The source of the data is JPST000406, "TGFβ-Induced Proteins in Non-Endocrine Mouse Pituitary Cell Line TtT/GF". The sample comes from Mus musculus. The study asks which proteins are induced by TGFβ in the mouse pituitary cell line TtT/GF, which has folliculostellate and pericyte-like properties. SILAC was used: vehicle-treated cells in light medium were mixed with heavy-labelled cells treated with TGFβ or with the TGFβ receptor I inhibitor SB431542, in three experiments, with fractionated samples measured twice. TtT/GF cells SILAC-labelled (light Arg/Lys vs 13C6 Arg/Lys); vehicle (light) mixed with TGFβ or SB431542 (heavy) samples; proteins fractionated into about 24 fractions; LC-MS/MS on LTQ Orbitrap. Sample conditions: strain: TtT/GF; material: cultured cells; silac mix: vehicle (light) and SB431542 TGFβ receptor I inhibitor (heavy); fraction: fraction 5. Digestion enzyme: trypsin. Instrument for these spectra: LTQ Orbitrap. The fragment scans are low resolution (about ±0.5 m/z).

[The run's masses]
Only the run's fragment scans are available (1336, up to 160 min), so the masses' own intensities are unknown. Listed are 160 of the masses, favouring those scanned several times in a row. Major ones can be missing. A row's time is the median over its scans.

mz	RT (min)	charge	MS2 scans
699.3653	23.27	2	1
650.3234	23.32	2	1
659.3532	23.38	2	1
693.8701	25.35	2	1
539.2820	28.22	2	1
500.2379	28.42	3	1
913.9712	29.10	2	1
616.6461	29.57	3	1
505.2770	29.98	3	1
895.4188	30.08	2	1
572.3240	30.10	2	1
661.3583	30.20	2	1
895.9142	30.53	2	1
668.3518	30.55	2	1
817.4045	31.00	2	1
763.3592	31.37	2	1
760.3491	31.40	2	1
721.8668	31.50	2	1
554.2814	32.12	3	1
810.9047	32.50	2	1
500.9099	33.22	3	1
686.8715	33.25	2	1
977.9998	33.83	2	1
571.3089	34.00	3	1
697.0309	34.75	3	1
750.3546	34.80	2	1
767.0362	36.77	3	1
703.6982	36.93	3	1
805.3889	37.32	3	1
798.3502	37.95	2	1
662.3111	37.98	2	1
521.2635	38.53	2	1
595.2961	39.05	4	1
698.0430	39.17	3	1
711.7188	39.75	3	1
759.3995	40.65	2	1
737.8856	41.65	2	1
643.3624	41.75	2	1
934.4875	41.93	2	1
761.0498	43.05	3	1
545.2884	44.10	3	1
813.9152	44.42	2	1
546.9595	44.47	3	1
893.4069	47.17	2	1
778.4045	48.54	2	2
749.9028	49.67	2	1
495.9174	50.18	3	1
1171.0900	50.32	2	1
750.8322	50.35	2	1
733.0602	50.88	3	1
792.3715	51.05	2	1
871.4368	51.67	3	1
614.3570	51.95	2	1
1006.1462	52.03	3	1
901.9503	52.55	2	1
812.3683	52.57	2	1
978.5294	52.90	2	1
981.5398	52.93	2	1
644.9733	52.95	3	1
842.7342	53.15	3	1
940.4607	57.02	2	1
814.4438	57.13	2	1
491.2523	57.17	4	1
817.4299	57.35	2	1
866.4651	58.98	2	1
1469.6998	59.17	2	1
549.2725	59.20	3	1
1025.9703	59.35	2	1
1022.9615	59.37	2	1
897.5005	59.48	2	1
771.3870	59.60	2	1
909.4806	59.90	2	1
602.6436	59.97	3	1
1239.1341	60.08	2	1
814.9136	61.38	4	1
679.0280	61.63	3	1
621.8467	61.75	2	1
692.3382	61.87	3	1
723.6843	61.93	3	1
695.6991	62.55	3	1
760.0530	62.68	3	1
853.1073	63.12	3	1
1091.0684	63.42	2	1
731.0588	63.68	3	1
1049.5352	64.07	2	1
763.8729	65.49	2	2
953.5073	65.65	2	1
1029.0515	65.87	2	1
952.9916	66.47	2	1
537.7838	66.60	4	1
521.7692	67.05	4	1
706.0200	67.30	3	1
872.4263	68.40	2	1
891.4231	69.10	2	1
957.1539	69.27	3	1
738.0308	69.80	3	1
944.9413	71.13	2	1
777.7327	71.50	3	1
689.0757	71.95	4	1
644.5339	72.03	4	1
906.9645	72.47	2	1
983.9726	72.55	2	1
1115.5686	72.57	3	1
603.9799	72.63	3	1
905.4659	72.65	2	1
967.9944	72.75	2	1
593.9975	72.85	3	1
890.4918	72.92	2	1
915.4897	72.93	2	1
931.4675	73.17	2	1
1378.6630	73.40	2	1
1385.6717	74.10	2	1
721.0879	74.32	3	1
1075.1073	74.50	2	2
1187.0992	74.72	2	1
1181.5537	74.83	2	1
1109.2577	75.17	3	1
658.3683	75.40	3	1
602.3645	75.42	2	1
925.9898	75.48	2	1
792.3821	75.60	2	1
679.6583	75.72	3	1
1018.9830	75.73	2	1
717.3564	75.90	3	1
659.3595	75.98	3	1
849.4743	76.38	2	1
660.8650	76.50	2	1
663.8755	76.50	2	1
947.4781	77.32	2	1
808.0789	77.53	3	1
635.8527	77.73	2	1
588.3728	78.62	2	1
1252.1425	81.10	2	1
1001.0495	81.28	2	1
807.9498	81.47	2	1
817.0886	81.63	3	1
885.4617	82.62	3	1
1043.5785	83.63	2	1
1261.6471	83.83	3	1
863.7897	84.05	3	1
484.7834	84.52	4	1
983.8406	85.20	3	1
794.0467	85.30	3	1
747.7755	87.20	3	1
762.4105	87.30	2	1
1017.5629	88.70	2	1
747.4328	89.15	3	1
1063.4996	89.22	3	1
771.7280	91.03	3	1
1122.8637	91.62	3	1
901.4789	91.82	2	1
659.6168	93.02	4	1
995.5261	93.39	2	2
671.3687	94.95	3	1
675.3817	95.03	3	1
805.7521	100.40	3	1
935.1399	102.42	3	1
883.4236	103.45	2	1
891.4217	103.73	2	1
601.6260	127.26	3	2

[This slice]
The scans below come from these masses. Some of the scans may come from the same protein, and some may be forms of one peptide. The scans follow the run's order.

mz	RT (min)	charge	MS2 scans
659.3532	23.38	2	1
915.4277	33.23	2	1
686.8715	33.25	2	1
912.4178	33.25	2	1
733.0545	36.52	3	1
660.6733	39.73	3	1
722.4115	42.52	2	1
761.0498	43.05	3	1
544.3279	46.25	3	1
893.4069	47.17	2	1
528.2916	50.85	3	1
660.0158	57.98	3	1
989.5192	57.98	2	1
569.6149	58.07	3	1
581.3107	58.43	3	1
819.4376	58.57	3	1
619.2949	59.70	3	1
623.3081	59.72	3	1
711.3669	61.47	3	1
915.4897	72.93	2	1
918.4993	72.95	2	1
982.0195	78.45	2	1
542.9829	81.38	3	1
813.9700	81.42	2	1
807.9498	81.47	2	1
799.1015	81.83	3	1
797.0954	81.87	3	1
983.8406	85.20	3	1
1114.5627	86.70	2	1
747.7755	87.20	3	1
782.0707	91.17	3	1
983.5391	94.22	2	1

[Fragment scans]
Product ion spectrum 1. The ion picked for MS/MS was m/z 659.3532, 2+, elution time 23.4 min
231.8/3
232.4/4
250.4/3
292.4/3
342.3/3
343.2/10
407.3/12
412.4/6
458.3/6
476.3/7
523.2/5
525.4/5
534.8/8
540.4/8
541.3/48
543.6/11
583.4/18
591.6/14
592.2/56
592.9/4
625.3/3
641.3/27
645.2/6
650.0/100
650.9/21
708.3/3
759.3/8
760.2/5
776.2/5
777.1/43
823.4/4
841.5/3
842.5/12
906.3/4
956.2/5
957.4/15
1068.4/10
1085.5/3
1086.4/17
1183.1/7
Ranked matches:
1) K(+6)PEDWDER(+6)PK(+6)	99%
Protein: Calnexin (Canx, P35564)
Peak assignments:
343.2 → b3-H2O
412.4 → y3
458.3 → b4-H2O
476.3 → b4
523.2 → y4-H2O
541.3 → y4
543.6 → y8++
583.4 → b9++ or y9-H2O++
592.2 → y9++
645.2 → b5-NH3
650.0 → precursor-H2O++
759.3 → b6-H2O
777.1 → b6
842.5 → y6
906.3 → b7
957.4 → y7
1068.4 → b8
1086.4 → y8

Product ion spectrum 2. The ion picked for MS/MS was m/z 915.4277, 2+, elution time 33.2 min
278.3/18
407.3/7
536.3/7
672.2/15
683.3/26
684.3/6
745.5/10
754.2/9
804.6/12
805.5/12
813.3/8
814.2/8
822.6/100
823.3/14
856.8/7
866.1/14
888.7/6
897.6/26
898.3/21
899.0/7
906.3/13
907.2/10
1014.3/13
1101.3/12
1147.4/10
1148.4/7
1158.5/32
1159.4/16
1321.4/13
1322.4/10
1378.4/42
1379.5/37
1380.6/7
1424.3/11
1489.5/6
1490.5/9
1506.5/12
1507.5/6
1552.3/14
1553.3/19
Ranked matches:
1) VSHQGYGSTTEFEEPR(+6)	99%
Protein: Alpha-2-macroglobulin receptor-associated protein (Lrpap1, P55302)
Peak assignments:
278.3 → y2
407.3 → y3
536.3 → y4
672.2 → b6
683.3 → y5
684.3 → y5 isotope
754.2 → y13++
813.3 → y14-H2O++
822.6 → y14++
856.8 → y15-H2O++
866.1 → y15++
899.0 → b9-H2O
906.3 → precursor-H2O++
1014.3 → y8
1101.3 → y9
1147.4 → b11
1148.4 → b11 isotope
1158.5 → y10
1159.4 → y10 isotope
1321.4 → y11
1322.4 → y11 isotope
1378.4 → y12
1379.5 → y12 isotope
1489.5 → y13-NH3
1506.5 → y13
1507.5 → y13 isotope
1552.3 → b14

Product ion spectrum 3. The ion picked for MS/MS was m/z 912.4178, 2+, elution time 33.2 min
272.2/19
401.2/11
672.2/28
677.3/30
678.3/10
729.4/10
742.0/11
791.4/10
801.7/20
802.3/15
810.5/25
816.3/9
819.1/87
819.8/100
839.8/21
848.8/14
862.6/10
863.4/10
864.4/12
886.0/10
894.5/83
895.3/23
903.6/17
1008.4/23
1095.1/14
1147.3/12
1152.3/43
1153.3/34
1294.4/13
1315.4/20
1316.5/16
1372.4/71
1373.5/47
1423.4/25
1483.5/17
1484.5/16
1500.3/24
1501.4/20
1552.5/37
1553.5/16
Relative to scan 2, the neutral mass is about 6.02 Da lighter. The peaks in common include that scan's b6, b11 and b14. Shifted by that mass: that scan's y2 to 272.2, y3 to 401.2, y5 to 677.3, y8 to 1008.4, y9 to 1095.1.
Ranked matches:
1) VSHQGYGSTTEFEEPR	99%
Protein: Alpha-2-macroglobulin receptor-associated protein (Lrpap1, P55302)
Peak assignments:
272.2 → y2
401.2 → y3
672.2 → b6
677.3 → y5
678.3 → y5 isotope
729.4 → b7
816.3 → b8
819.8 → y14++
862.6 → y15++
1008.4 → y8
1095.1 → y9
1147.3 → b11
1152.3 → y10
1153.3 → y10 isotope
1294.4 → b12
1315.4 → y11
1316.5 → y11 isotope
1372.4 → y12
1373.5 → y12 isotope
1423.4 → b13
1483.5 → y13-NH3
1484.5 → y13-NH3 isotope
1500.3 → y13
1501.4 → y13 isotope
1552.5 → b14
1553.5 → b14 isotope

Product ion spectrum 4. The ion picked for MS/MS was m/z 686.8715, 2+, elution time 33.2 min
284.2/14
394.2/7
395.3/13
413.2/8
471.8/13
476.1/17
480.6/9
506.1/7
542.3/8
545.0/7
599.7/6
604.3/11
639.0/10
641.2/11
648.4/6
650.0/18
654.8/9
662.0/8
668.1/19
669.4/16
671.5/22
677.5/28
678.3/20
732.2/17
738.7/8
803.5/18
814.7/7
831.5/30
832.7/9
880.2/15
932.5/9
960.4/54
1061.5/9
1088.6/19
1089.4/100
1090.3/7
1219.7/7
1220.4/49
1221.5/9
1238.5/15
Ranked matches:
1) R(+6)ALEQQVEEMK(+6)	99%
Protein: Myosin-9 (Myh9, Q8VDD5)
Peak assignments:
284.2 → y2
413.2 → y3
476.1 → b4
480.6 → b8++
542.3 → y4
604.3 → b5
641.2 → y5
677.5 → precursor-H2O++
732.2 → b6
803.5 → a7
831.5 → b7
832.7 → b7 isotope
960.4 → b8
1061.5 → a9
1089.4 → b9
1090.3 → b9 isotope
1220.4 → b10
1221.5 → b10 isotope

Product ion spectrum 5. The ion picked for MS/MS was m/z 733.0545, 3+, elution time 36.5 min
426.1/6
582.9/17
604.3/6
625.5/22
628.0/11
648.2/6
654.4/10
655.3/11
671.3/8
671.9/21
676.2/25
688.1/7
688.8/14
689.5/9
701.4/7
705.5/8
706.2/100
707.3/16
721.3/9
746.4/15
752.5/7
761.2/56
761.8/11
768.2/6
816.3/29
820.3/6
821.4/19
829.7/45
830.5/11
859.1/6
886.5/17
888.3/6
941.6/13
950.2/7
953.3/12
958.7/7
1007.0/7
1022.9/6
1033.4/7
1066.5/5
Ranked matches:
1) LALQLHPDR(+6)NPDDPQAQEK(+6)	99%
Protein: DnaJ homolog subfamily B member 11 (Dnajb11, Q99KV1)
Peak assignments:
426.1 → b4
582.9 → b10++
655.3 → y11++
671.9 → y17+++
676.2 → b6
688.8 → b12++
706.2 → y6
707.3 → y6 isotope
746.4 → b13++
761.2 → y13++
821.4 → y7
829.7 → y14++
859.1 → b15++
886.5 → y15++
888.3 → b8
941.6 → y16-H2O++
958.7 → b17++
1007.0 → y17++
1022.9 → b18++
1033.4 → y9

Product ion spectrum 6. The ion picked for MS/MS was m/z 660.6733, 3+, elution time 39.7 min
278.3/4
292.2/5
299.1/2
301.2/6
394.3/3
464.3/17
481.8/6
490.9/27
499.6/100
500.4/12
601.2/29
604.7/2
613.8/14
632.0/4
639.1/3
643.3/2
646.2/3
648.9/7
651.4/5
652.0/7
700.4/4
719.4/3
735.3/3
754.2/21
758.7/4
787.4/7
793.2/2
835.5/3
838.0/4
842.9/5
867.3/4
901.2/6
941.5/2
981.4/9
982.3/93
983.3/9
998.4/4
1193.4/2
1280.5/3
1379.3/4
Ranked matches:
1) FR(+6)AEEDIDPNSVHSVPR(+6)	99%
Protein: Fibulin-2 (Fbln2, P37889)
Peak assignments:
394.3 → y7++
464.3 → y4
490.9 → y13+++ or y9-H2O++
499.6 → y9++
601.2 → y5
604.7 → y11-H2O++
613.8 → y11++
639.1 → b5
700.4 → y6
754.2 → b6
758.7 → b13++
787.4 → y7
793.2 → b14-H2O++
842.9 → b15-H2O++
867.3 → b7
901.2 → y8
981.4 → y9-NH3
982.3 → b8
983.3 → b8 isotope
998.4 → y9
1193.4 → b10
1280.5 → b11

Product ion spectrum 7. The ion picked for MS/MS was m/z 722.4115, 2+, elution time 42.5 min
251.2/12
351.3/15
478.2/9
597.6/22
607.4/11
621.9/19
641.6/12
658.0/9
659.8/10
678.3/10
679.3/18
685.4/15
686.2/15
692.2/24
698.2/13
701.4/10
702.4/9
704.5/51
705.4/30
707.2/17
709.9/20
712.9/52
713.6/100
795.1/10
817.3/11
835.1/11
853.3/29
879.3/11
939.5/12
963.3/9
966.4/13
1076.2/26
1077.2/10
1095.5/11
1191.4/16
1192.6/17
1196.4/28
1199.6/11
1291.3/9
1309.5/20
Ranked matches:
1) K(+6)LTELENELNTK(+6)	99%
Protein: Afadin (Afdn, Q9QZQ1)
Peak assignments:
478.2 → b4
692.2 → a6
707.2 → y6-NH3
713.6 → precursor-H2O++
817.3 → b7-NH3
853.3 → y7
963.3 → b8
966.4 → y8
1095.5 → y9
1196.4 → y10
1309.5 → y11

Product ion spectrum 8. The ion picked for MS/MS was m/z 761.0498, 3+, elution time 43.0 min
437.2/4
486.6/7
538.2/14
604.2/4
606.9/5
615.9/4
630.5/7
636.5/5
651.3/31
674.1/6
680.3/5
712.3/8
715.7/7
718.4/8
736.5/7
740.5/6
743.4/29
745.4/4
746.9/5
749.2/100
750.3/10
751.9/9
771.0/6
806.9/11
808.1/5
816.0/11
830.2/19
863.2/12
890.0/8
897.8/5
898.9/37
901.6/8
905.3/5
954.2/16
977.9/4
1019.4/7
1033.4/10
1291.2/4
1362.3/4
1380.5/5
Ranked matches:
1) ENLQHTQAEEEAHLLTQQR(+6)	99%
Protein: Serine/threonine-protein kinase TAO3 (Taok3, Q8BYC6)
Peak assignments:
437.2 → y3
538.2 → y4
604.2 → b5-H2O
606.9 → y10-H2O++
651.3 → y5
718.4 → y18+++
771.0 → y13-H2O++
806.9 → b14-H2O++
816.0 → b14++
830.2 → y14++
863.2 → b15-H2O++
890.0 → y15-H2O++
898.9 → y15++
901.6 → y7
905.3 → b8-NH3
954.2 → y16-H2O++
977.9 → b17-H2O++
1019.4 → y17++
1033.4 → b9-H2O
1380.5 → b12

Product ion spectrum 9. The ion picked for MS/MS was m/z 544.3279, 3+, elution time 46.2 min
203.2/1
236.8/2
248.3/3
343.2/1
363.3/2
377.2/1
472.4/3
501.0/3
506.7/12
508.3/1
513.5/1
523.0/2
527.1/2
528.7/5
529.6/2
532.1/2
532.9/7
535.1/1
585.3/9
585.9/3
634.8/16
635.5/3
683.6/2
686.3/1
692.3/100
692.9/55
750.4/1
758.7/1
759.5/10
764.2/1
Ranked matches:
1) LK(+6)DVLLQVEDER(+6)R(+6)	99%
Protein: Myosin-9 (Myh9, Q8VDD5)
Peak assignments:
248.3 → b2
506.7 → y12+++
523.0 → b9++
528.7 → y8++
585.3 → y9++
634.8 → y10++
692.3 → y11++
759.5 → y12++

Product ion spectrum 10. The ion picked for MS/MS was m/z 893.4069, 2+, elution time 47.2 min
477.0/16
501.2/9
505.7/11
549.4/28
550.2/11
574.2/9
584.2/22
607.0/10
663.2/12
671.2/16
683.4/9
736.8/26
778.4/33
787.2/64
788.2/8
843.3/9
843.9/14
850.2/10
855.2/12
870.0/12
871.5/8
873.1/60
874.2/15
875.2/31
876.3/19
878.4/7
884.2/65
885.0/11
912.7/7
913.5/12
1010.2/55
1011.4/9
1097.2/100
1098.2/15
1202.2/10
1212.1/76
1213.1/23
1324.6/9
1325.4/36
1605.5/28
Ranked matches:
1) VLTFLDSHC(cam)EC(cam)NER(+6)	99%
Protein: Polypeptide N-acetylgalactosaminyltransferase 2 (Galnt2, Q6PB93)
Peak assignments:
505.7 → y7++
549.4 → y8++
574.2 → b5
584.2 → y4
663.2 → y10++
671.2 → b6-H2O
736.8 → y11++
778.4 → y12-H2O++
787.2 → y12++
843.9 → y13++
855.2 → y6-H2O
873.1 → y6
874.2 → y6 isotope
884.2 → precursor-H2O++
913.5 → b8
1010.2 → y7
1011.4 → y7 isotope
1097.2 → y8
1098.2 → y8 isotope
1325.4 → y10
1605.5 → b13

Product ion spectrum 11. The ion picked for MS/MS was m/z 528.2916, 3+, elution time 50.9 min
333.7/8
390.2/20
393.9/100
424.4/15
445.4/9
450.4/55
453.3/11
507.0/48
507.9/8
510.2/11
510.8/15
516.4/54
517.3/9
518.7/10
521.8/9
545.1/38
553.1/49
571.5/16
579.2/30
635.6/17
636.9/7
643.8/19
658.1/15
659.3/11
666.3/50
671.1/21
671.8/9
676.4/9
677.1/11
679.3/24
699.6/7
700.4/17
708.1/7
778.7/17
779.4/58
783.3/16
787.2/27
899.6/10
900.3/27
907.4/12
Ranked matches:
1) QPAEHLQLLEEAAK(+6)	99%
Protein: DNA replication licensing factor MCM5 (Mcm5, P49718)
Peak assignments:
333.7 → y6++
390.2 → y7++
393.9 → b7-H2O++
424.4 → y4
450.4 → b8-H2O++
453.3 → y12+++
507.0 → b9-H2O++
510.8 → y9++
545.1 → b5-H2O
553.1 → y5
579.2 → y10++
643.8 → y11++
666.3 → y6
676.4 → b6
679.3 → y12++
779.4 → y7
907.4 → y8

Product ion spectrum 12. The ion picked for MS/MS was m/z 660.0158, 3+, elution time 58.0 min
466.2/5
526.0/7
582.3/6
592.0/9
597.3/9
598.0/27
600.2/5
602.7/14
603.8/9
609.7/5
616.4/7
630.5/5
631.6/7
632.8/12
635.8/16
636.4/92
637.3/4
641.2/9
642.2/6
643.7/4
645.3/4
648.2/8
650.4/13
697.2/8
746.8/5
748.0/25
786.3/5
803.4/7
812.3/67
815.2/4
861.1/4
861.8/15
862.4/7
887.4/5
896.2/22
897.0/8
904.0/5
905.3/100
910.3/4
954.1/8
Ranked matches:
1) APSVETMVLYTGEK(+6)PSEK(+6)	99%
Protein: Large ribosomal subunit protein bL32m (Mrpl32, Q9DCI9)
Peak assignments:
526.0 → y9++
597.3 → b11++
636.4 → y17+++
697.2 → y12++
748.0 → y13++ or b14-H2O++
786.3 → y7
812.3 → y14++
861.8 → y15++
887.4 → y8
905.3 → y16++
954.1 → y17++

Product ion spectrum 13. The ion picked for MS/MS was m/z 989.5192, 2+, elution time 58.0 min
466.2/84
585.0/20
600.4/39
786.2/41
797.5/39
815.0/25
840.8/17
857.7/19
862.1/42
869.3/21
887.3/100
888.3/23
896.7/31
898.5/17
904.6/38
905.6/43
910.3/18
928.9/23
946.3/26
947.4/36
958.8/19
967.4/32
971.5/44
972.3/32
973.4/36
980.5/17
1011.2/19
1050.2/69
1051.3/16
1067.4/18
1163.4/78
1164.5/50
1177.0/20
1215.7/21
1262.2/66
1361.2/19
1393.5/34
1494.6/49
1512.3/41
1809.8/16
Same neutral mass as scan 12, in a different charge state and at about the same time. Shared peaks include scan 12's y7, y8, y15++ and y16++.
Ranked matches:
1) APSVETMVLYTGEK(+6)PSEK(+6)	99%
Protein: Large ribosomal subunit protein bL32m (Mrpl32, Q9DCI9)
Peak assignments:
466.2 → y4
585.0 → b6
600.4 → y5
786.2 → y7
815.0 → b8
862.1 → y15++
869.3 → y8-H2O
887.3 → y8
888.3 → y8 isotope
905.6 → y16++
910.3 → b9-H2O
980.5 → precursor-H2O++
1050.2 → y9
1051.3 → y9 isotope
1163.4 → y10
1164.5 → y10 isotope
1262.2 → y11
1393.5 → y12
1494.6 → y13
1809.8 → y16

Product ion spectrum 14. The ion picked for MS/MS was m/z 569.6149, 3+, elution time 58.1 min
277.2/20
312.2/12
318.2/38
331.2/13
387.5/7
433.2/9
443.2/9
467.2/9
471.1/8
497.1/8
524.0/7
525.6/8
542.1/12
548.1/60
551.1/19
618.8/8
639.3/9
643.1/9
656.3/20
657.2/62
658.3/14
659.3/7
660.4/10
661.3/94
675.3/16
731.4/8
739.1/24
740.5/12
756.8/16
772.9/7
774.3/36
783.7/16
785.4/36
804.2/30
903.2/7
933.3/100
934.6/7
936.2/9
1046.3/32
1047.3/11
Ranked matches:
1) C(cam)KGTDVQAWIRGC(cam)R	40%
2) another sequence or form	60%
Protein: Lysozyme C (LYZ, P00698, Gallus gallus), a common contaminant, if the peptide is right
Peak assignments:
318.2 → a3
331.2 → b6++ or y5++
548.1 → y4
643.1 → b6-H2O or y5-H2O
661.3 → y5
774.3 → y13++
1046.3 → b9 or y8

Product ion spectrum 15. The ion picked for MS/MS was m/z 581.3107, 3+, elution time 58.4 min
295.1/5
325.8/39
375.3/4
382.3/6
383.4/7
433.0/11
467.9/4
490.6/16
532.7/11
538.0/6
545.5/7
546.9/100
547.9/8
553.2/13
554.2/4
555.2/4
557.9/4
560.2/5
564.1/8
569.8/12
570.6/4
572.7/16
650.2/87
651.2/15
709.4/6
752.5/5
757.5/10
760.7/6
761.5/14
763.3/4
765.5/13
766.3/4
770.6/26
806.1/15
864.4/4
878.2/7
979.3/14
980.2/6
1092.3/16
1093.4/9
Ranked matches:
1) MAFR(+6)PGVVDLPEENR(+6)	99%
Protein: Double-strand-break repair protein rad21 homolog (Rad21, Q61550)
Peak assignments:
295.1 → y2
325.8 → y5++
382.3 → y6++
383.4 → b7++
433.0 → b8++
490.6 → b9++
546.9 → b10++
553.2 → y4
554.2 → y4 isotope
650.2 → y5
651.2 → y5 isotope
761.5 → y13-H2O++
763.3 → y6
765.5 → b7
766.3 → b7 isotope
770.6 → y13++
806.1 → y14++
864.4 → b8
878.2 → y7
979.3 → b9
980.2 → b9 isotope
1092.3 → b10
1093.4 → b10 isotope

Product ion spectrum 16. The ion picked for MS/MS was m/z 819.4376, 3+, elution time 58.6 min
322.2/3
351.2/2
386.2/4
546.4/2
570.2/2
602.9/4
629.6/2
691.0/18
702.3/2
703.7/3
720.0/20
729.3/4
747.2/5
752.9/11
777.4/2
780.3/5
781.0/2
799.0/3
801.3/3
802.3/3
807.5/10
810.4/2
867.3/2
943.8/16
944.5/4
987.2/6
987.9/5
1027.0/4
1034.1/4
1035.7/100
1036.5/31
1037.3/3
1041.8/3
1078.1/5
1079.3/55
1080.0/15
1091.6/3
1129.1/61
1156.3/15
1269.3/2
Ranked matches:
1) AQVSPSPETPEEIPQHPQLLPR(+6)	90%
Protein: Fibulin-2 (Fbln2, P37889)
Peak assignments:
386.2 → b4
546.4 → y9++
570.2 → b6
602.9 → y10++
691.0 → y18+++
720.0 → y19+++
729.3 → y6
780.3 → y13++
943.8 → y16++
1035.7 → y18++
1079.3 → y19++
1091.6 → y9
1129.1 → y20++

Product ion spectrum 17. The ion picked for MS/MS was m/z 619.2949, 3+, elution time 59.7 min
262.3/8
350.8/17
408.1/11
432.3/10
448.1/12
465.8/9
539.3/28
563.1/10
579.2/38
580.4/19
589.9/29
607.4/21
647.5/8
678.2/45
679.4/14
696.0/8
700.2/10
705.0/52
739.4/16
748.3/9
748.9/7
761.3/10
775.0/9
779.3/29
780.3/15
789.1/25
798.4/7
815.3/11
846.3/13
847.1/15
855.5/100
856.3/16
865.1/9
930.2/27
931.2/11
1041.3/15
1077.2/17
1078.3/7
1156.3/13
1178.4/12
Ranked matches:
1) RGFAFVTFDDHDSVDK	99%
Protein: Heterogeneous nuclear ribonucleoprotein A1 (Hnrnpa1, P49312)
Peak assignments:
350.8 → y6++
408.1 → y7++
448.1 → y4
465.8 → y8++
539.3 → y9++
563.1 → y5
579.2 → b5
580.4 → b5 isotope
589.9 → y10++
647.5 → b11++
678.2 → b6
679.4 → b6 isotope
700.2 → y6
705.0 → b12++
748.3 → b13++ or y13++
761.3 → b7-H2O
779.3 → b7
780.3 → b7 isotope
815.3 → y7
846.3 → b15-H2O++
855.5 → b15++
930.2 → y8
931.2 → y8 isotope
1041.3 → b9
1077.2 → y9
1078.3 → y9 isotope
1156.3 → b10
1178.4 → y10

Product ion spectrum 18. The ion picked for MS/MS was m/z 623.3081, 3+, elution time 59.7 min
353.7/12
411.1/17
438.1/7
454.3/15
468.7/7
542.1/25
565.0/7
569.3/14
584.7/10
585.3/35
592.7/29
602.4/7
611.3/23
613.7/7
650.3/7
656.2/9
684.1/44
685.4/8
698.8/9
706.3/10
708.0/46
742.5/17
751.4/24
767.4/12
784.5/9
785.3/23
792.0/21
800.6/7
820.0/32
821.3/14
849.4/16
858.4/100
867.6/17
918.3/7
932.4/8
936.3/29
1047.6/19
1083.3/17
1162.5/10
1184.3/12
Ranked matches:
1) R(+6)GFAFVTFDDHDSVDK(+6)	99%
Protein: Heterogeneous nuclear ribonucleoprotein A1 (Hnrnpa1, P49312)
Peak assignments:
353.7 → y6++
411.1 → y7++
438.1 → b4
454.3 → y4
468.7 → y8++
542.1 → y9++
569.3 → y5
585.3 → b5
592.7 → y10++
650.3 → b11++
656.2 → a6
684.1 → b6
698.8 → b12-H2O++
706.3 → y6
708.0 → b12++
742.5 → b13-H2O++ or y13-H2O++
751.4 → y13++ or b13++
767.4 → b7-H2O
785.3 → b7
792.0 → b14-H2O++
800.6 → b14++
849.4 → b15-H2O++
858.4 → b15++
918.3 → y8-H2O
932.4 → b8
936.3 → y8
1047.6 → b9
1083.3 → y9
1162.5 → b10
1184.3 → y10

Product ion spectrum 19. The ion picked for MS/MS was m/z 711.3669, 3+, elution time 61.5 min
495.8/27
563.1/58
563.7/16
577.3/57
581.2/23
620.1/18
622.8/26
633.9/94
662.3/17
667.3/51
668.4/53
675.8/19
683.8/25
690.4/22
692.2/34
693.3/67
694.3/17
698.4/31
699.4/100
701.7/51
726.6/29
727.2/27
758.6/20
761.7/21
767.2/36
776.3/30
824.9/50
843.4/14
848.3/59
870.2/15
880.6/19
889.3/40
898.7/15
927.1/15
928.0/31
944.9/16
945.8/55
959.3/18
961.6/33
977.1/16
Ranked matches:
1) QIIEDQSGHYIWVPSPEK(+6)	99%
Protein: Disks large homolog 3 (Dlg3, P70175)
Peak assignments:
495.8 → b9-H2O++
563.1 → y5 or y9++
581.2 → b5-H2O
662.3 → y6
727.2 → b6
767.2 → y13++
824.9 → y14++
848.3 → y7
889.3 → y15++
945.8 → y16++
961.6 → y8

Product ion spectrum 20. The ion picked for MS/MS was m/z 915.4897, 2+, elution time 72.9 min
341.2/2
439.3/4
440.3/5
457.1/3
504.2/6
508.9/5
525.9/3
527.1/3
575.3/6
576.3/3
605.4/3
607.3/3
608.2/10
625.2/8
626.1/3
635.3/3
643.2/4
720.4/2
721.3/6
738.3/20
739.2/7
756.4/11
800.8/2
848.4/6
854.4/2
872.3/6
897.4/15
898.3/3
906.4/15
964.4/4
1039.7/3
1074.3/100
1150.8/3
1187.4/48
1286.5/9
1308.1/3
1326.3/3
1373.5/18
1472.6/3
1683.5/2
Ranked matches:
1) QTQVSVLPEGGETPLFK	99%
Protein: Gelsolin (Gsn, P13020)
Peak assignments:
439.3 → b4-H2O
440.3 → b4-NH3
457.1 → b4
504.2 → y4
527.1 → b5-NH3
605.4 → y5
625.2 → b6-H2O
643.2 → b6
738.3 → b7-H2O
756.4 → b7
800.8 → y15++
848.4 → y8
906.4 → precursor-H2O++
964.4 → b9-H2O
1074.3 → y10
1187.4 → y11
1286.5 → y12
1373.5 → y13
1472.6 → y14

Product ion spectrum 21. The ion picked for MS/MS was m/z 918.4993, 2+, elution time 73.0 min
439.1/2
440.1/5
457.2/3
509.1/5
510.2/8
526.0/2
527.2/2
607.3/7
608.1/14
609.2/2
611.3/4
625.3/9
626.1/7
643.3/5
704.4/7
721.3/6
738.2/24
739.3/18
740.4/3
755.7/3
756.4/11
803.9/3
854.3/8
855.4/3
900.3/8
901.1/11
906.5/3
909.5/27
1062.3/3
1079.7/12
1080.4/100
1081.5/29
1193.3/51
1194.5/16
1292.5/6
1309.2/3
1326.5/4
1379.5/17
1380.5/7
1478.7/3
Against scan 20, the neutral mass is about 6.02 Da heavier. The peaks in common include that scan's b4, b6 and b7. Shifted by that mass: scan 20's y4 to 510.2, y5 to 611.3, y8 to 854.3, y10 to 1080.4, y11 to 1193.3.
Ranked matches:
1) QTQVSVLPEGGETPLFK(+6)	99%
Protein: Gelsolin (Gsn, P13020)
Peak assignments:
439.1 → b4-H2O
440.1 → b4-NH3
457.2 → b4
510.2 → y4
526.0 → b5-H2O
527.2 → b5-NH3
611.3 → y5
625.3 → b6-H2O
643.3 → b6
738.2 → b7-H2O
756.4 → b7
803.9 → y15++
854.3 → y8
855.4 → y8 isotope
909.5 → precursor-H2O++
1062.3 → y10-H2O
1080.4 → y10
1081.5 → y10 isotope
1193.3 → y11
1194.5 → y11 isotope
1292.5 → y12
1326.5 → b13
1379.5 → y13
1380.5 → y13 isotope
1478.7 → y14

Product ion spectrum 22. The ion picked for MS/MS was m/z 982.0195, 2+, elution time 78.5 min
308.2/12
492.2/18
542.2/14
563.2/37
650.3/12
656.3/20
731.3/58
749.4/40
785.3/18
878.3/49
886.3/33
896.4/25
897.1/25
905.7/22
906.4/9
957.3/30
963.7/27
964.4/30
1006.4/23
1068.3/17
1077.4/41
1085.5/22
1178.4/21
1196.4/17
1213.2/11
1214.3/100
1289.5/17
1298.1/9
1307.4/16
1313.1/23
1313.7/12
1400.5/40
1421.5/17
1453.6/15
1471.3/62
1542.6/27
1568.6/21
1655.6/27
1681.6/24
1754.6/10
Ranked matches:
1) AHVLAASVEQATENFLEK(+6)	99%
Protein: Catenin alpha-1 (Ctnna1, P26231)
Peak assignments:
308.2 → b3
492.2 → b5
542.2 → y4
563.2 → b6
650.3 → b7
656.3 → y5
731.3 → b8-H2O
749.4 → b8
785.3 → y6
878.3 → b9
886.3 → y7
905.7 → b17++
957.3 → y8
1006.4 → b10
1068.3 → y9-NH3
1077.4 → b11
1085.5 → y9
1178.4 → b12
1196.4 → y10-H2O
1214.3 → y10
1289.5 → b13-H2O
1307.4 → b13
1313.7 → y11
1400.5 → y12
1421.5 → b14
1453.6 → y13-H2O
1471.3 → y13
1542.6 → y14
1568.6 → b15
1655.6 → y15
1681.6 → b16
1754.6 → y16

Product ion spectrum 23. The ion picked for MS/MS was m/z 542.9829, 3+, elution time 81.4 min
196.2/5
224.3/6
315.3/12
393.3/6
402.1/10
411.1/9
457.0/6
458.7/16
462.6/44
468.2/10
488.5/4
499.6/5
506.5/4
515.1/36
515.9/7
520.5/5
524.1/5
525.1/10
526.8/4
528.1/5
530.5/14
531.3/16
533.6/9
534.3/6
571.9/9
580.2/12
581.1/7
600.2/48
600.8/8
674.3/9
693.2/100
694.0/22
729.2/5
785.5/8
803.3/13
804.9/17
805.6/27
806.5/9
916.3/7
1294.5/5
Ranked matches:
1) QLWGLLIEETEK(+6)R(+6)	99%
Protein: Spectrin beta chain, non-erythrocytic 1 (Sptbn1, Q62261)
Peak assignments:
315.3 → y2
393.3 → y6-H2O++
402.1 → y6++
411.1 → b3-NH3
458.7 → y7++
462.6 → y11+++
468.2 → b4-NH3 or b8-H2O++
515.1 → y8++
571.9 → y9++
580.2 → b5-H2O
600.2 → y10++
674.3 → y5
693.2 → y11++
803.3 → y6
916.3 → y7
1294.5 → b11-H2O

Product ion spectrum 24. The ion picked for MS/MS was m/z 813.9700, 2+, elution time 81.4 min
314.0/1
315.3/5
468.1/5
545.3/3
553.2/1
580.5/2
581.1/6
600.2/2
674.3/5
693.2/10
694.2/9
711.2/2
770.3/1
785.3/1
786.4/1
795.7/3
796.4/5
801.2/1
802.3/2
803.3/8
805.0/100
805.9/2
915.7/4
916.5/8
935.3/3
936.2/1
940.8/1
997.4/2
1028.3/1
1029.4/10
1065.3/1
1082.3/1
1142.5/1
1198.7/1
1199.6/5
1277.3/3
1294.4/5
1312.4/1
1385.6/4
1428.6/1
The same neutral mass as scan 23, at another charge and at about the same time. The peaks in common include scan 23's y2, y5, y6, y7 and y10++.
Ranked matches:
1) QLWGLLIEETEK(+6)R(+6)	99%
Protein: Spectrin beta chain, non-erythrocytic 1 (Sptbn1, Q62261)
Peak assignments:
315.3 → y2
468.1 → b4-NH3
545.3 → y4
581.1 → b5-NH3
600.2 → y10++
674.3 → y5
693.2 → y11++ or b6-H2O
711.2 → b6
785.3 → y6-H2O
796.4 → a7
803.3 → y6
805.0 → precursor-H2O++
916.5 → y7
935.3 → b8-H2O
936.2 → b8-H2O isotope
1029.4 → y8
1199.6 → y10
1294.4 → b11-H2O
1385.6 → y11

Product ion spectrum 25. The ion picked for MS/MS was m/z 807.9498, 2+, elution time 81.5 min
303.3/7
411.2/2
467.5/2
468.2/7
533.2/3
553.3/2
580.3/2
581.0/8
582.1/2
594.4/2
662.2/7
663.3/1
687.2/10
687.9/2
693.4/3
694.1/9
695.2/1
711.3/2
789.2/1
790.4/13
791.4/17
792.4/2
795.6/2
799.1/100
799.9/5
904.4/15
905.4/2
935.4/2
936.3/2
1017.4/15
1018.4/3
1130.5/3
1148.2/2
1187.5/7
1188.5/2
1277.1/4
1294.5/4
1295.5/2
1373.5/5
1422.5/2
Against scan 24, the neutral mass is about 12.04 Da lighter. Recurring here: that scan's b6. Moved by the same mass: that scan's y2 to 303.3, y4 to 533.2, y5 to 662.2, y6 to 791.4, y7 to 904.4.
Ranked matches:
1) QLWGLLIEETEKR	99%
Protein: Spectrin beta chain, non-erythrocytic 1 (Sptbn1, Q62261)
Peak assignments:
303.3 → y2
411.2 → b3-NH3
468.2 → b4-NH3
533.2 → y4
580.3 → b5-H2O
581.0 → b5-NH3
582.1 → b5-NH3 isotope
594.4 → y10++
662.2 → y5
663.3 → y5 isotope
687.2 → y11++
693.4 → b6-H2O
694.1 → b6-NH3
695.2 → b6-NH3 isotope
711.3 → b6
791.4 → y6
792.4 → y6 isotope
799.1 → precursor-H2O++
904.4 → y7
905.4 → y7 isotope
936.3 → b8-NH3
1017.4 → y8
1018.4 → y8 isotope
1130.5 → y9
1187.5 → y10
1188.5 → y10 isotope
1294.5 → b11-H2O
1373.5 → y11

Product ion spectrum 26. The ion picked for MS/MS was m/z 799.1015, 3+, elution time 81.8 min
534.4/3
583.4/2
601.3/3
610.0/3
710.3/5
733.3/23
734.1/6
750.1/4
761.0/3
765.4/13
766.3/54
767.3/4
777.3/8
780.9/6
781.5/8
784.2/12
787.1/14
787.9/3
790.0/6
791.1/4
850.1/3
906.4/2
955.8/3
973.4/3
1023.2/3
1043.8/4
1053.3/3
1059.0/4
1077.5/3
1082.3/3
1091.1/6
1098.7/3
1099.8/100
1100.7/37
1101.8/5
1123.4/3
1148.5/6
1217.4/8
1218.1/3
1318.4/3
Ranked matches:
1) VPPGGLENVLTTPETVLTGHTEK(+6)	90%
Protein: Coronin-7 (Coro7, Q9D2V7)
Peak assignments:
710.3 → y13++
973.4 → y9-H2O
1077.5 → b11
1099.8 → y21++
1148.5 → y22++
1217.4 → y11
1318.4 → y12

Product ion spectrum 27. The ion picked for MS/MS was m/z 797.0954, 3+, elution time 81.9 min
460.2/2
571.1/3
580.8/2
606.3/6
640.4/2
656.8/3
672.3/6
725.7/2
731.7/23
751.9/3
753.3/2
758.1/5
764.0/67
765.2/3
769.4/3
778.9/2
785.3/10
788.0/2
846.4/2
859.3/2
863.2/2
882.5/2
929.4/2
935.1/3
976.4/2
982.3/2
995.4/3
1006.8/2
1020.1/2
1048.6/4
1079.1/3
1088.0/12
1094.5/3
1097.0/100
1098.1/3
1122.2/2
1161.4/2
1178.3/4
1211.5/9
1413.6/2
Ranked matches:
1) VPPGGLENVLTTPETVLTGHTEK	99%
Protein: Coronin-7 (Coro7, Q9D2V7)
Peak assignments:
571.1 → y5
606.3 → y11++
656.8 → y12++
672.3 → y6
731.7 → y21+++
764.0 → y14++ or y22+++
785.3 → y7
935.1 → y17++
976.4 → b10
982.3 → y18-H2O++
1088.0 → y21-H2O++
1097.0 → y21++
1161.4 → b12-NH3
1211.5 → y11
1413.6 → y13

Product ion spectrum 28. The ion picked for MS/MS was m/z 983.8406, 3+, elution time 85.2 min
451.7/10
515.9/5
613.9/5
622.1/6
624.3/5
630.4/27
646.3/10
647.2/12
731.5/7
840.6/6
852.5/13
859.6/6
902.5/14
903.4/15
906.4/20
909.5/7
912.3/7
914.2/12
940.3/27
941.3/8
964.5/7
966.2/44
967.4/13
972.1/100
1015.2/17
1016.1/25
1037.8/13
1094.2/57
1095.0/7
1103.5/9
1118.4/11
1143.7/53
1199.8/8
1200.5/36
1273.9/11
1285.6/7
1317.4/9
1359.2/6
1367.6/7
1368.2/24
Ranked matches:
1) QSTSFLVLQEILESDGKGDPNKPSGFR	90%
Protein: PDZ and LIM domain protein 1 (Pdlim1, O70400)
Peak assignments:
451.7 → y8++
630.4 → y12++
646.3 → b6-H2O
647.2 → b6-NH3
731.5 → y14++
852.5 → y16++
859.6 → b8-NH3
902.5 → y8
912.3 → y25+++
964.5 → y18-H2O++
1037.8 → y19++
1094.2 → y20++
1143.7 → y21++
1200.5 → y22++
1273.9 → y23++
1317.4 → y24++
1367.6 → y25++

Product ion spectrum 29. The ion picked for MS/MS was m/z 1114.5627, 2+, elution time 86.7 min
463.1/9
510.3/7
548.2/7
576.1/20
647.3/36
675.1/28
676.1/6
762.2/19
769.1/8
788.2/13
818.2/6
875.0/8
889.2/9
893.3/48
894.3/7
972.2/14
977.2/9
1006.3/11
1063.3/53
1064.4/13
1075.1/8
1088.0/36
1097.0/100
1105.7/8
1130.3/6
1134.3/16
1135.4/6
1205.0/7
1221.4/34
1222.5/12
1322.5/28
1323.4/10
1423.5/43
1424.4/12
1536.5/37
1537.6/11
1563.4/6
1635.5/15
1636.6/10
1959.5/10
Ranked matches:
1) QFGFIVLTTSAGIMDHEEAR(+6)	99%
Protein: Small ribosomal subunit protein uS8 (Rps15a, P62245)
Peak assignments:
463.1 → b4-NH3
510.3 → y4
576.1 → b5-NH3
647.3 → y5
675.1 → b6-NH3
676.1 → b6-NH3 isotope
762.2 → y6
769.1 → y14++
788.2 → b7-NH3
818.2 → y15++
875.0 → y16++
889.2 → b8-NH3
893.3 → y7
894.3 → y7 isotope
977.2 → y18++
1006.3 → y8
1063.3 → y9
1064.4 → y9 isotope
1105.7 → precursor-H2O++
1134.3 → y10
1135.4 → y10 isotope
1221.4 → y11
1322.5 → y12
1323.4 → y12 isotope
1423.5 → y13
1424.4 → y13 isotope
1536.5 → y14
1537.6 → y14 isotope
1563.4 → b15-H2O
1635.5 → y15
1636.6 → y15 isotope

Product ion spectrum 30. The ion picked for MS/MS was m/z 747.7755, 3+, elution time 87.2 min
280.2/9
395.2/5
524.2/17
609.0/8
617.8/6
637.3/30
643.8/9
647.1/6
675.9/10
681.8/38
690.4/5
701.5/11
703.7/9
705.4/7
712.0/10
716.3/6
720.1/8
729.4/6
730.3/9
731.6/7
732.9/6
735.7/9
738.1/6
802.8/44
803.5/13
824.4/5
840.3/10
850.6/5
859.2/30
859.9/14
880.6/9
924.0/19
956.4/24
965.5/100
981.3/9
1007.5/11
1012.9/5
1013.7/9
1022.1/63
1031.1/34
Ranked matches:
1) VVLPTR(+6)PAPPTVEQILEDVR(+6)	90%
Protein: UPF0449 protein C19orf25 homolog (Q9D7E4)
Peak assignments:
280.2 → y2
395.2 → y3
524.2 → y4
609.0 → b12-H2O++
617.8 → b12++
637.3 → y5
643.8 → y11-H2O++
681.8 → y18+++
701.5 → y12++
802.8 → b15++
850.6 → b16-H2O++
859.9 → b16++
924.0 → b17++
965.5 → y17++
981.3 → b18++
1007.5 → y8
1022.1 → y18++
1031.1 → b19++

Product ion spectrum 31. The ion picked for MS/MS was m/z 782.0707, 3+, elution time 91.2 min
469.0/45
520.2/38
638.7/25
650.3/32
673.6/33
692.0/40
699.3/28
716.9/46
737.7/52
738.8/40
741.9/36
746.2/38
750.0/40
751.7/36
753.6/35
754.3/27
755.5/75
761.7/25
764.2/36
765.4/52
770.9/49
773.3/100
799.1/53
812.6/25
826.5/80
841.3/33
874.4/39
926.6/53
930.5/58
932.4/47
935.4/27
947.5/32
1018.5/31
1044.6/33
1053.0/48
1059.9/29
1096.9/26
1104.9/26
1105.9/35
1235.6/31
Ranked matches:
1) HQILEQAVEDYAETVHQLSK(+6)	75%
2) another sequence or form	25%
Protein: Spectrin beta chain, non-erythrocytic 1 (Sptbn1, Q62261), if the peptide is right
Peak assignments:
699.3 → b12++ or y6-H2O
754.3 → y13-H2O++ or y13-NH3++
764.2 → b13++
932.4 → b16++
947.5 → y8
1018.5 → y9
1053.0 → b18++
1096.9 → b19++

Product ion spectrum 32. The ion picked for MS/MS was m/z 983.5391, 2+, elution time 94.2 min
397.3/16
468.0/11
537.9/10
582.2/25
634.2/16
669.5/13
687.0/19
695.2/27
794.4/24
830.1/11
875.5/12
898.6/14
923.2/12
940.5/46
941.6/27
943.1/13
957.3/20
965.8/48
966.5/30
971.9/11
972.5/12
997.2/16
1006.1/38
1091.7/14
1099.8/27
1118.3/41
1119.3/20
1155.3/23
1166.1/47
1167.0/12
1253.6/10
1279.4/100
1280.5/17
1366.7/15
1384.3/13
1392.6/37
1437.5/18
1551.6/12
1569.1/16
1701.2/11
Ranked matches:
1) SLSNATIINEEVLNAMLK(+6)	99%
Protein: Signal recognition particle subunit SRP54 (Srp54, P14576)
Peak assignments:
397.3 → y3
468.0 → y4
582.2 → y5
687.0 → b7
695.2 → y6
794.4 → y7
923.2 → y8
1155.3 → b11-NH3
1166.1 → y10
1167.0 → y10 isotope
1253.6 → b12-H2O
1279.4 → y11
1280.5 → y11 isotope
1366.7 → b13-H2O
1392.6 → y12
1551.6 → b15-H2O

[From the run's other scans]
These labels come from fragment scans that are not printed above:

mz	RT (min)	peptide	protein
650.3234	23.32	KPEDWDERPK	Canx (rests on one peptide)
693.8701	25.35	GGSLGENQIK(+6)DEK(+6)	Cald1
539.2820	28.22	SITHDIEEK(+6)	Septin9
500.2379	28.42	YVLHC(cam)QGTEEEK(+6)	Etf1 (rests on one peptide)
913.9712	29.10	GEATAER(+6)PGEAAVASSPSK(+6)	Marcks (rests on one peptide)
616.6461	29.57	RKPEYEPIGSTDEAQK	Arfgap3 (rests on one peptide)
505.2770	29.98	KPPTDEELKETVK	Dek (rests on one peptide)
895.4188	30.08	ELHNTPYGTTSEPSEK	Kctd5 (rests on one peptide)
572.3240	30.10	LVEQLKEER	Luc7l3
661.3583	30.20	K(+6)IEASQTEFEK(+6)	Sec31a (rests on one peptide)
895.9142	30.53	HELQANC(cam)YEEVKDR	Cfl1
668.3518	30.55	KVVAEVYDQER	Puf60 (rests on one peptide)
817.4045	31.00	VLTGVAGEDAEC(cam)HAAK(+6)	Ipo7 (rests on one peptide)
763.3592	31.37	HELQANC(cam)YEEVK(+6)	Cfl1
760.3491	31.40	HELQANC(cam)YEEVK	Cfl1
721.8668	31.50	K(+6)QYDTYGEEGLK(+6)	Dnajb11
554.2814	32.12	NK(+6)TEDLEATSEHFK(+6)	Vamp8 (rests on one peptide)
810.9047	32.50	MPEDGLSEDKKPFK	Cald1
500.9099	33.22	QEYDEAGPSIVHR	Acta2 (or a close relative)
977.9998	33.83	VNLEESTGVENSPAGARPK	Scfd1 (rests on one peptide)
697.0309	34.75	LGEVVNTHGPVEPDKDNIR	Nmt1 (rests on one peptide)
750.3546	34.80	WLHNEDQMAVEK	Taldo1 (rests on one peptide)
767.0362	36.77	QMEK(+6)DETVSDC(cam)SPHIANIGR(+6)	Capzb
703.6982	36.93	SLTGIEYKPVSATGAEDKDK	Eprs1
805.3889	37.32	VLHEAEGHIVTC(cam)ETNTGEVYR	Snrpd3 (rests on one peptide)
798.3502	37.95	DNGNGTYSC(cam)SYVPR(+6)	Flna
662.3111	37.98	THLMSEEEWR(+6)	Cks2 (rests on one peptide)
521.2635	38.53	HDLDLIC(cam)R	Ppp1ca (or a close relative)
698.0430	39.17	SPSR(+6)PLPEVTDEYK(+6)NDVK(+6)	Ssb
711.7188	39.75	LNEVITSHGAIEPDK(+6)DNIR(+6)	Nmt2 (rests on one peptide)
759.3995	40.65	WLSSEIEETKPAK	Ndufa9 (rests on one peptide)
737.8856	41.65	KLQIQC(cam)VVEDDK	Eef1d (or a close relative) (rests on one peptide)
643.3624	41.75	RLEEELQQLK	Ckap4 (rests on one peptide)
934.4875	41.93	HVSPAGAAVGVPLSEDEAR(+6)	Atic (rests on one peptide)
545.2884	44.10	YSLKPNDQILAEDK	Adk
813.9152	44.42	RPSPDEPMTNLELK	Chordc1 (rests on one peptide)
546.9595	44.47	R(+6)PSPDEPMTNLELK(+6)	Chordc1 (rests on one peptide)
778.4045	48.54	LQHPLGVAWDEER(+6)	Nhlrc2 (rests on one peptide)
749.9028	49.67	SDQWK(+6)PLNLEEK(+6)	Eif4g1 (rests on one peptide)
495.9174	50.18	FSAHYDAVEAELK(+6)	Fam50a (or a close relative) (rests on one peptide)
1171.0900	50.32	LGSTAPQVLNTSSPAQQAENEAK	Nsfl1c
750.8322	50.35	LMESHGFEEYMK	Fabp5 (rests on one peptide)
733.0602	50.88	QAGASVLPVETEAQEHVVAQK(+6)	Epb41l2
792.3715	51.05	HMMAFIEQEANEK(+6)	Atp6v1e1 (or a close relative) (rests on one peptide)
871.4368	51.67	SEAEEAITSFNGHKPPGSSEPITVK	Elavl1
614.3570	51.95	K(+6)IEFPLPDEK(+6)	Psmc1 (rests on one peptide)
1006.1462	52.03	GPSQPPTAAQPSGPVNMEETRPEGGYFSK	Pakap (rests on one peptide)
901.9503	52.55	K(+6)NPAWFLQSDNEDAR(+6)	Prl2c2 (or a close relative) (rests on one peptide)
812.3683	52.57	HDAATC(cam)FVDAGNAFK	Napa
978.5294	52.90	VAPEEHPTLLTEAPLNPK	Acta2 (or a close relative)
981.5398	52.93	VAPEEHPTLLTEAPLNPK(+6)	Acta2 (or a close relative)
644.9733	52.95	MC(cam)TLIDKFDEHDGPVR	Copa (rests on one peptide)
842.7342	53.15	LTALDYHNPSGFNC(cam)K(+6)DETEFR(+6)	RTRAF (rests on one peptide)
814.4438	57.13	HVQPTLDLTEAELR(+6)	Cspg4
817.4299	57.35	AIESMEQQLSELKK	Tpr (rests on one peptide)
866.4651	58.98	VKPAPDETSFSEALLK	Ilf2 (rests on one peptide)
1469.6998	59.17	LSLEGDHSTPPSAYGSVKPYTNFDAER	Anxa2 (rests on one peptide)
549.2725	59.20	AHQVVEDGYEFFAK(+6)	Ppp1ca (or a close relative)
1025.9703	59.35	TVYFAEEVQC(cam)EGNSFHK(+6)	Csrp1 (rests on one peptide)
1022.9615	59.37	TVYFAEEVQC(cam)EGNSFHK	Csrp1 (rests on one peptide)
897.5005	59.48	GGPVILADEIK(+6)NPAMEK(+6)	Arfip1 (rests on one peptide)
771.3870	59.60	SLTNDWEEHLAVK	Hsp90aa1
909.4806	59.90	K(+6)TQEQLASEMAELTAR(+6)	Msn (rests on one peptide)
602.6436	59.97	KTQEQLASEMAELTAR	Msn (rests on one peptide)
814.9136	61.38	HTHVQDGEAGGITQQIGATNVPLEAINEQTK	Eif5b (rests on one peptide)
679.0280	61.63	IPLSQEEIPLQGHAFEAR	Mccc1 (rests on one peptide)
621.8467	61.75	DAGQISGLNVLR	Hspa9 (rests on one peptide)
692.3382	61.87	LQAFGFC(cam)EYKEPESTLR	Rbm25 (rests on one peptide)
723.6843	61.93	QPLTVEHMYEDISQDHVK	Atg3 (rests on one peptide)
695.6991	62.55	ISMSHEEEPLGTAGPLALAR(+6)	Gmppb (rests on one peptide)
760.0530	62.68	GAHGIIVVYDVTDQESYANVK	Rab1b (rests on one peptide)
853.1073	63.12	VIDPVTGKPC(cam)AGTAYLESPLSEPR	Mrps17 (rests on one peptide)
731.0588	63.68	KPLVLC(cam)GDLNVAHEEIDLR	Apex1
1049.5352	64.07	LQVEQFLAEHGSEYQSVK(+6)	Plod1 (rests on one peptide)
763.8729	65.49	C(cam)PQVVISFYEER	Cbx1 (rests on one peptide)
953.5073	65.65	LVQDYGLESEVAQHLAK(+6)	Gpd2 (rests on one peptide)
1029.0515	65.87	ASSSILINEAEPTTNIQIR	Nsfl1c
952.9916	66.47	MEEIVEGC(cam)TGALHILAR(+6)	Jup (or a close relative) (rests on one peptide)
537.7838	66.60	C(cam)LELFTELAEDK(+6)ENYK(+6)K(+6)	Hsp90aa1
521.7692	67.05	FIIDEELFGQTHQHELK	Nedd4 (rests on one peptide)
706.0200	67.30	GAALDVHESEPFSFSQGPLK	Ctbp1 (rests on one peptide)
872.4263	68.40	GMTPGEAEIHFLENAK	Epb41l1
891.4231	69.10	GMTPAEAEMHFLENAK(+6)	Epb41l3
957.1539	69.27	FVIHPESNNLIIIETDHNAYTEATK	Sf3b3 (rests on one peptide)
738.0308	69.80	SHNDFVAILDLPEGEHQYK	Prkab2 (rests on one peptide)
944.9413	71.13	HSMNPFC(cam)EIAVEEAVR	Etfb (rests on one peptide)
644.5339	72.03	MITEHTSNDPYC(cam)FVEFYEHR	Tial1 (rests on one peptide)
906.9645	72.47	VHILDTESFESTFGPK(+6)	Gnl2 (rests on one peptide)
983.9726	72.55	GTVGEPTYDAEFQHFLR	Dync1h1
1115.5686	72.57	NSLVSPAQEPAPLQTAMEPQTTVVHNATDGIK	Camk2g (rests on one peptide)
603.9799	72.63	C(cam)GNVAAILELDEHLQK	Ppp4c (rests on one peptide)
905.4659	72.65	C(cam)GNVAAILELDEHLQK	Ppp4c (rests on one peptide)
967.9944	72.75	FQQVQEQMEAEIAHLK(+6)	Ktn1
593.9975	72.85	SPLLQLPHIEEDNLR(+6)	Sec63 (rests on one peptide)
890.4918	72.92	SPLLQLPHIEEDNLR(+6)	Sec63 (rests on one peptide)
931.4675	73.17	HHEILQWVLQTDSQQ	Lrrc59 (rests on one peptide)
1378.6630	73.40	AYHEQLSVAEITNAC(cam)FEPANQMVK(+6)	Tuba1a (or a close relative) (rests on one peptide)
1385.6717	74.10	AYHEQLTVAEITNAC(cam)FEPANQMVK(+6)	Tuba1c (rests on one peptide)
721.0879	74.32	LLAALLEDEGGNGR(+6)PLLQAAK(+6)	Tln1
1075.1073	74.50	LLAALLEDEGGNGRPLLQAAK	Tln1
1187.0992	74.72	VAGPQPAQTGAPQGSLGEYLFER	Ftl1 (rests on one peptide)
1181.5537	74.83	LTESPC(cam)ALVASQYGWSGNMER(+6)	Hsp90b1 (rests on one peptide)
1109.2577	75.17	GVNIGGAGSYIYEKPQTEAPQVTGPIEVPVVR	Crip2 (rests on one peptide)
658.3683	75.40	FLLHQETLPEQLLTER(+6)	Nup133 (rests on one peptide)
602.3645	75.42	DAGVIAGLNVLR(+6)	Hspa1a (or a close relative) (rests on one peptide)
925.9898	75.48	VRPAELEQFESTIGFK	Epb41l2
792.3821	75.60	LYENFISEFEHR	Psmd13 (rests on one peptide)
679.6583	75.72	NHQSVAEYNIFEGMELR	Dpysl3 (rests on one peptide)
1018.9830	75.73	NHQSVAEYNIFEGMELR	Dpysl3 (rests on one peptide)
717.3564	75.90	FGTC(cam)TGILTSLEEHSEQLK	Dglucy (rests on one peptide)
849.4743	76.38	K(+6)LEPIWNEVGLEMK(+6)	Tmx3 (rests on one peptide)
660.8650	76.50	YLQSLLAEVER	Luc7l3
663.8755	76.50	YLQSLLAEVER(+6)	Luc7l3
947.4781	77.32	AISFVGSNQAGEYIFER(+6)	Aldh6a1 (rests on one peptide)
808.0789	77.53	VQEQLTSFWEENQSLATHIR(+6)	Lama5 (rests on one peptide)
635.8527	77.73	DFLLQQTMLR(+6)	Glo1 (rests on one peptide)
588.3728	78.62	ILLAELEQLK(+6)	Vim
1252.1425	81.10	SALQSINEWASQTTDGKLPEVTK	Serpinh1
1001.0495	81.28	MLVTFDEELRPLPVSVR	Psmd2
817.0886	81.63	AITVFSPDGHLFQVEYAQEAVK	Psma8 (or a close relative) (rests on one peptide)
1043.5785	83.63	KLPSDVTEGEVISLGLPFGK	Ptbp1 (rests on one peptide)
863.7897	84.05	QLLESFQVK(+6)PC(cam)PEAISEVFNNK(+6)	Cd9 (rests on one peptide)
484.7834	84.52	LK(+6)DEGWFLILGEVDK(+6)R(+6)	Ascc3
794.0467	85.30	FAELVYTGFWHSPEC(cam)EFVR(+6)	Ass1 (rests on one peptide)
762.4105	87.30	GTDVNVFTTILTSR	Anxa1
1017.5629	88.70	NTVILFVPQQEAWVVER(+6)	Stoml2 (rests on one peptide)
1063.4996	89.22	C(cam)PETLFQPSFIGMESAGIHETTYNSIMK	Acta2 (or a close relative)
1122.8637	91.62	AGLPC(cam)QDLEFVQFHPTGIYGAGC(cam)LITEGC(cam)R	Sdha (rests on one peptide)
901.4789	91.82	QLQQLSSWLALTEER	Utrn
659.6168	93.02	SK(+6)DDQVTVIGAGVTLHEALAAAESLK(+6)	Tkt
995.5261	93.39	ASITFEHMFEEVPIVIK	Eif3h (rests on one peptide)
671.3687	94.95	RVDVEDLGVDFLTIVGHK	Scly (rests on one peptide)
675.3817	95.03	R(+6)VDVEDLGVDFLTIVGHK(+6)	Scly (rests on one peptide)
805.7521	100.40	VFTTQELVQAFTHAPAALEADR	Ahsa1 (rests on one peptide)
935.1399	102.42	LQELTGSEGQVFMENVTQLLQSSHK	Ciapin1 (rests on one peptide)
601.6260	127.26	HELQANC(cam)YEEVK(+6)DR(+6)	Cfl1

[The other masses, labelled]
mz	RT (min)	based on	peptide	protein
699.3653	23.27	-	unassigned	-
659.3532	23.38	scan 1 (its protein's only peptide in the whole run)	K(+6)PEDWDER(+6)PK(+6)	Canx (rests on one peptide)
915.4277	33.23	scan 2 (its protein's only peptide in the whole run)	VSHQGYGSTTEFEEPR(+6)	Lrpap1 (rests on one peptide)
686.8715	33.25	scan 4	R(+6)ALEQQVEEMK(+6)	Myh9
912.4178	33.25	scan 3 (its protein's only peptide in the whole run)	VSHQGYGSTTEFEEPR	Lrpap1 (rests on one peptide)
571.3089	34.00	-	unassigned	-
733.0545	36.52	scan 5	LALQLHPDR(+6)NPDDPQAQEK(+6)	Dnajb11
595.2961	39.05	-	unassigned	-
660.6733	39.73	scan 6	FR(+6)AEEDIDPNSVHSVPR(+6)	Fbln2
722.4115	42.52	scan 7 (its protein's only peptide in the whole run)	K(+6)LTELENELNTK(+6)	Afdn (rests on one peptide)
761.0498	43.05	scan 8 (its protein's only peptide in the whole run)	ENLQHTQAEEEAHLLTQQR(+6)	Taok3 (rests on one peptide)
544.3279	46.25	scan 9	LK(+6)DVLLQVEDER(+6)R(+6)	Myh9
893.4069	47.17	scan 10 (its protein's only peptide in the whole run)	VLTFLDSHC(cam)EC(cam)NER(+6)	Galnt2 (rests on one peptide)
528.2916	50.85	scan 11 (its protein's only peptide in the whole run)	QPAEHLQLLEEAAK(+6)	Mcm5 (rests on one peptide)
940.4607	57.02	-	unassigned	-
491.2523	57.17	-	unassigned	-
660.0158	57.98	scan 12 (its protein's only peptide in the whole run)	APSVETMVLYTGEK(+6)PSEK(+6)	Mrpl32 (rests on one peptide)
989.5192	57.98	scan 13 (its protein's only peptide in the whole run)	APSVETMVLYTGEK(+6)PSEK(+6)	Mrpl32 (rests on one peptide)
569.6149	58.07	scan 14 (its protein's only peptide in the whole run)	C(cam)KGTDVQAWIRGC(cam)R (only a guess)	LYZ of Gallus gallus, a contaminant, if the peptide is right (rests on one peptide)
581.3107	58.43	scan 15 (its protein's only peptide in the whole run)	MAFR(+6)PGVVDLPEENR(+6)	Rad21 (rests on one peptide)
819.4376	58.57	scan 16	AQVSPSPETPEEIPQHPQLLPR(+6)	Fbln2
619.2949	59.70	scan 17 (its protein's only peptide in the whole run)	RGFAFVTFDDHDSVDK	Hnrnpa1 (rests on one peptide)
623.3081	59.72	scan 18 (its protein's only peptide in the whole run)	R(+6)GFAFVTFDDHDSVDK(+6)	Hnrnpa1 (rests on one peptide)
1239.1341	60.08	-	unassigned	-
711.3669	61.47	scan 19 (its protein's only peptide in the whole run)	QIIEDQSGHYIWVPSPEK(+6)	Dlg3 (rests on one peptide)
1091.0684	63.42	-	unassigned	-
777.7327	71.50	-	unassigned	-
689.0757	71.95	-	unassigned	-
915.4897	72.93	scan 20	QTQVSVLPEGGETPLFK	Gsn
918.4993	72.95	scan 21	QTQVSVLPEGGETPLFK(+6)	Gsn
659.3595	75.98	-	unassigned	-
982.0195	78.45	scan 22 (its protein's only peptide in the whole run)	AHVLAASVEQATENFLEK(+6)	Ctnna1 (rests on one peptide)
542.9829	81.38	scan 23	QLWGLLIEETEK(+6)R(+6)	Sptbn1
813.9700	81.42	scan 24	QLWGLLIEETEK(+6)R(+6)	Sptbn1
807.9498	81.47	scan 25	QLWGLLIEETEKR	Sptbn1
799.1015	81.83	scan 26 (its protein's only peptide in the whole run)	VPPGGLENVLTTPETVLTGHTEK(+6)	Coro7 (rests on one peptide)
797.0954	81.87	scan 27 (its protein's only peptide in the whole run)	VPPGGLENVLTTPETVLTGHTEK	Coro7 (rests on one peptide)
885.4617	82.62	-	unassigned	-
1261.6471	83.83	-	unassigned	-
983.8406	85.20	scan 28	QSTSFLVLQEILESDGKGDPNKPSGFR	Pdlim1
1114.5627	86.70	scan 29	QFGFIVLTTSAGIMDHEEAR(+6)	Rps15a
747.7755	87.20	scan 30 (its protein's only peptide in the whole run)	VVLPTR(+6)PAPPTVEQILEDVR(+6)	UPF0449 protein C19orf25 homolog (Q9D7E4) (rests on one peptide)
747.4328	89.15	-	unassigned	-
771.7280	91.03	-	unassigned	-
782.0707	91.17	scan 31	HQILEQAVEDYAETVHQLSK(+6) (uncertain)	Sptbn1, if the peptide is right
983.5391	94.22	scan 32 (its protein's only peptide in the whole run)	SLSNATIINEEVLNAMLK(+6)	Srp54 (rests on one peptide)
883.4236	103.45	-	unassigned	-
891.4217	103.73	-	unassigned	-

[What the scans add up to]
- Scans 4 and 9: 2 peptides of Myosin-9 (Myh9, Q8VDD5). These scans cover residues 1528-1538 and 1844-1856 of its 1960 residues.
- Scans 6 and 16: 2 peptides of Fibulin-2 (Fbln2, P37889). These scans cover residues 383-421 of its 1221 residues.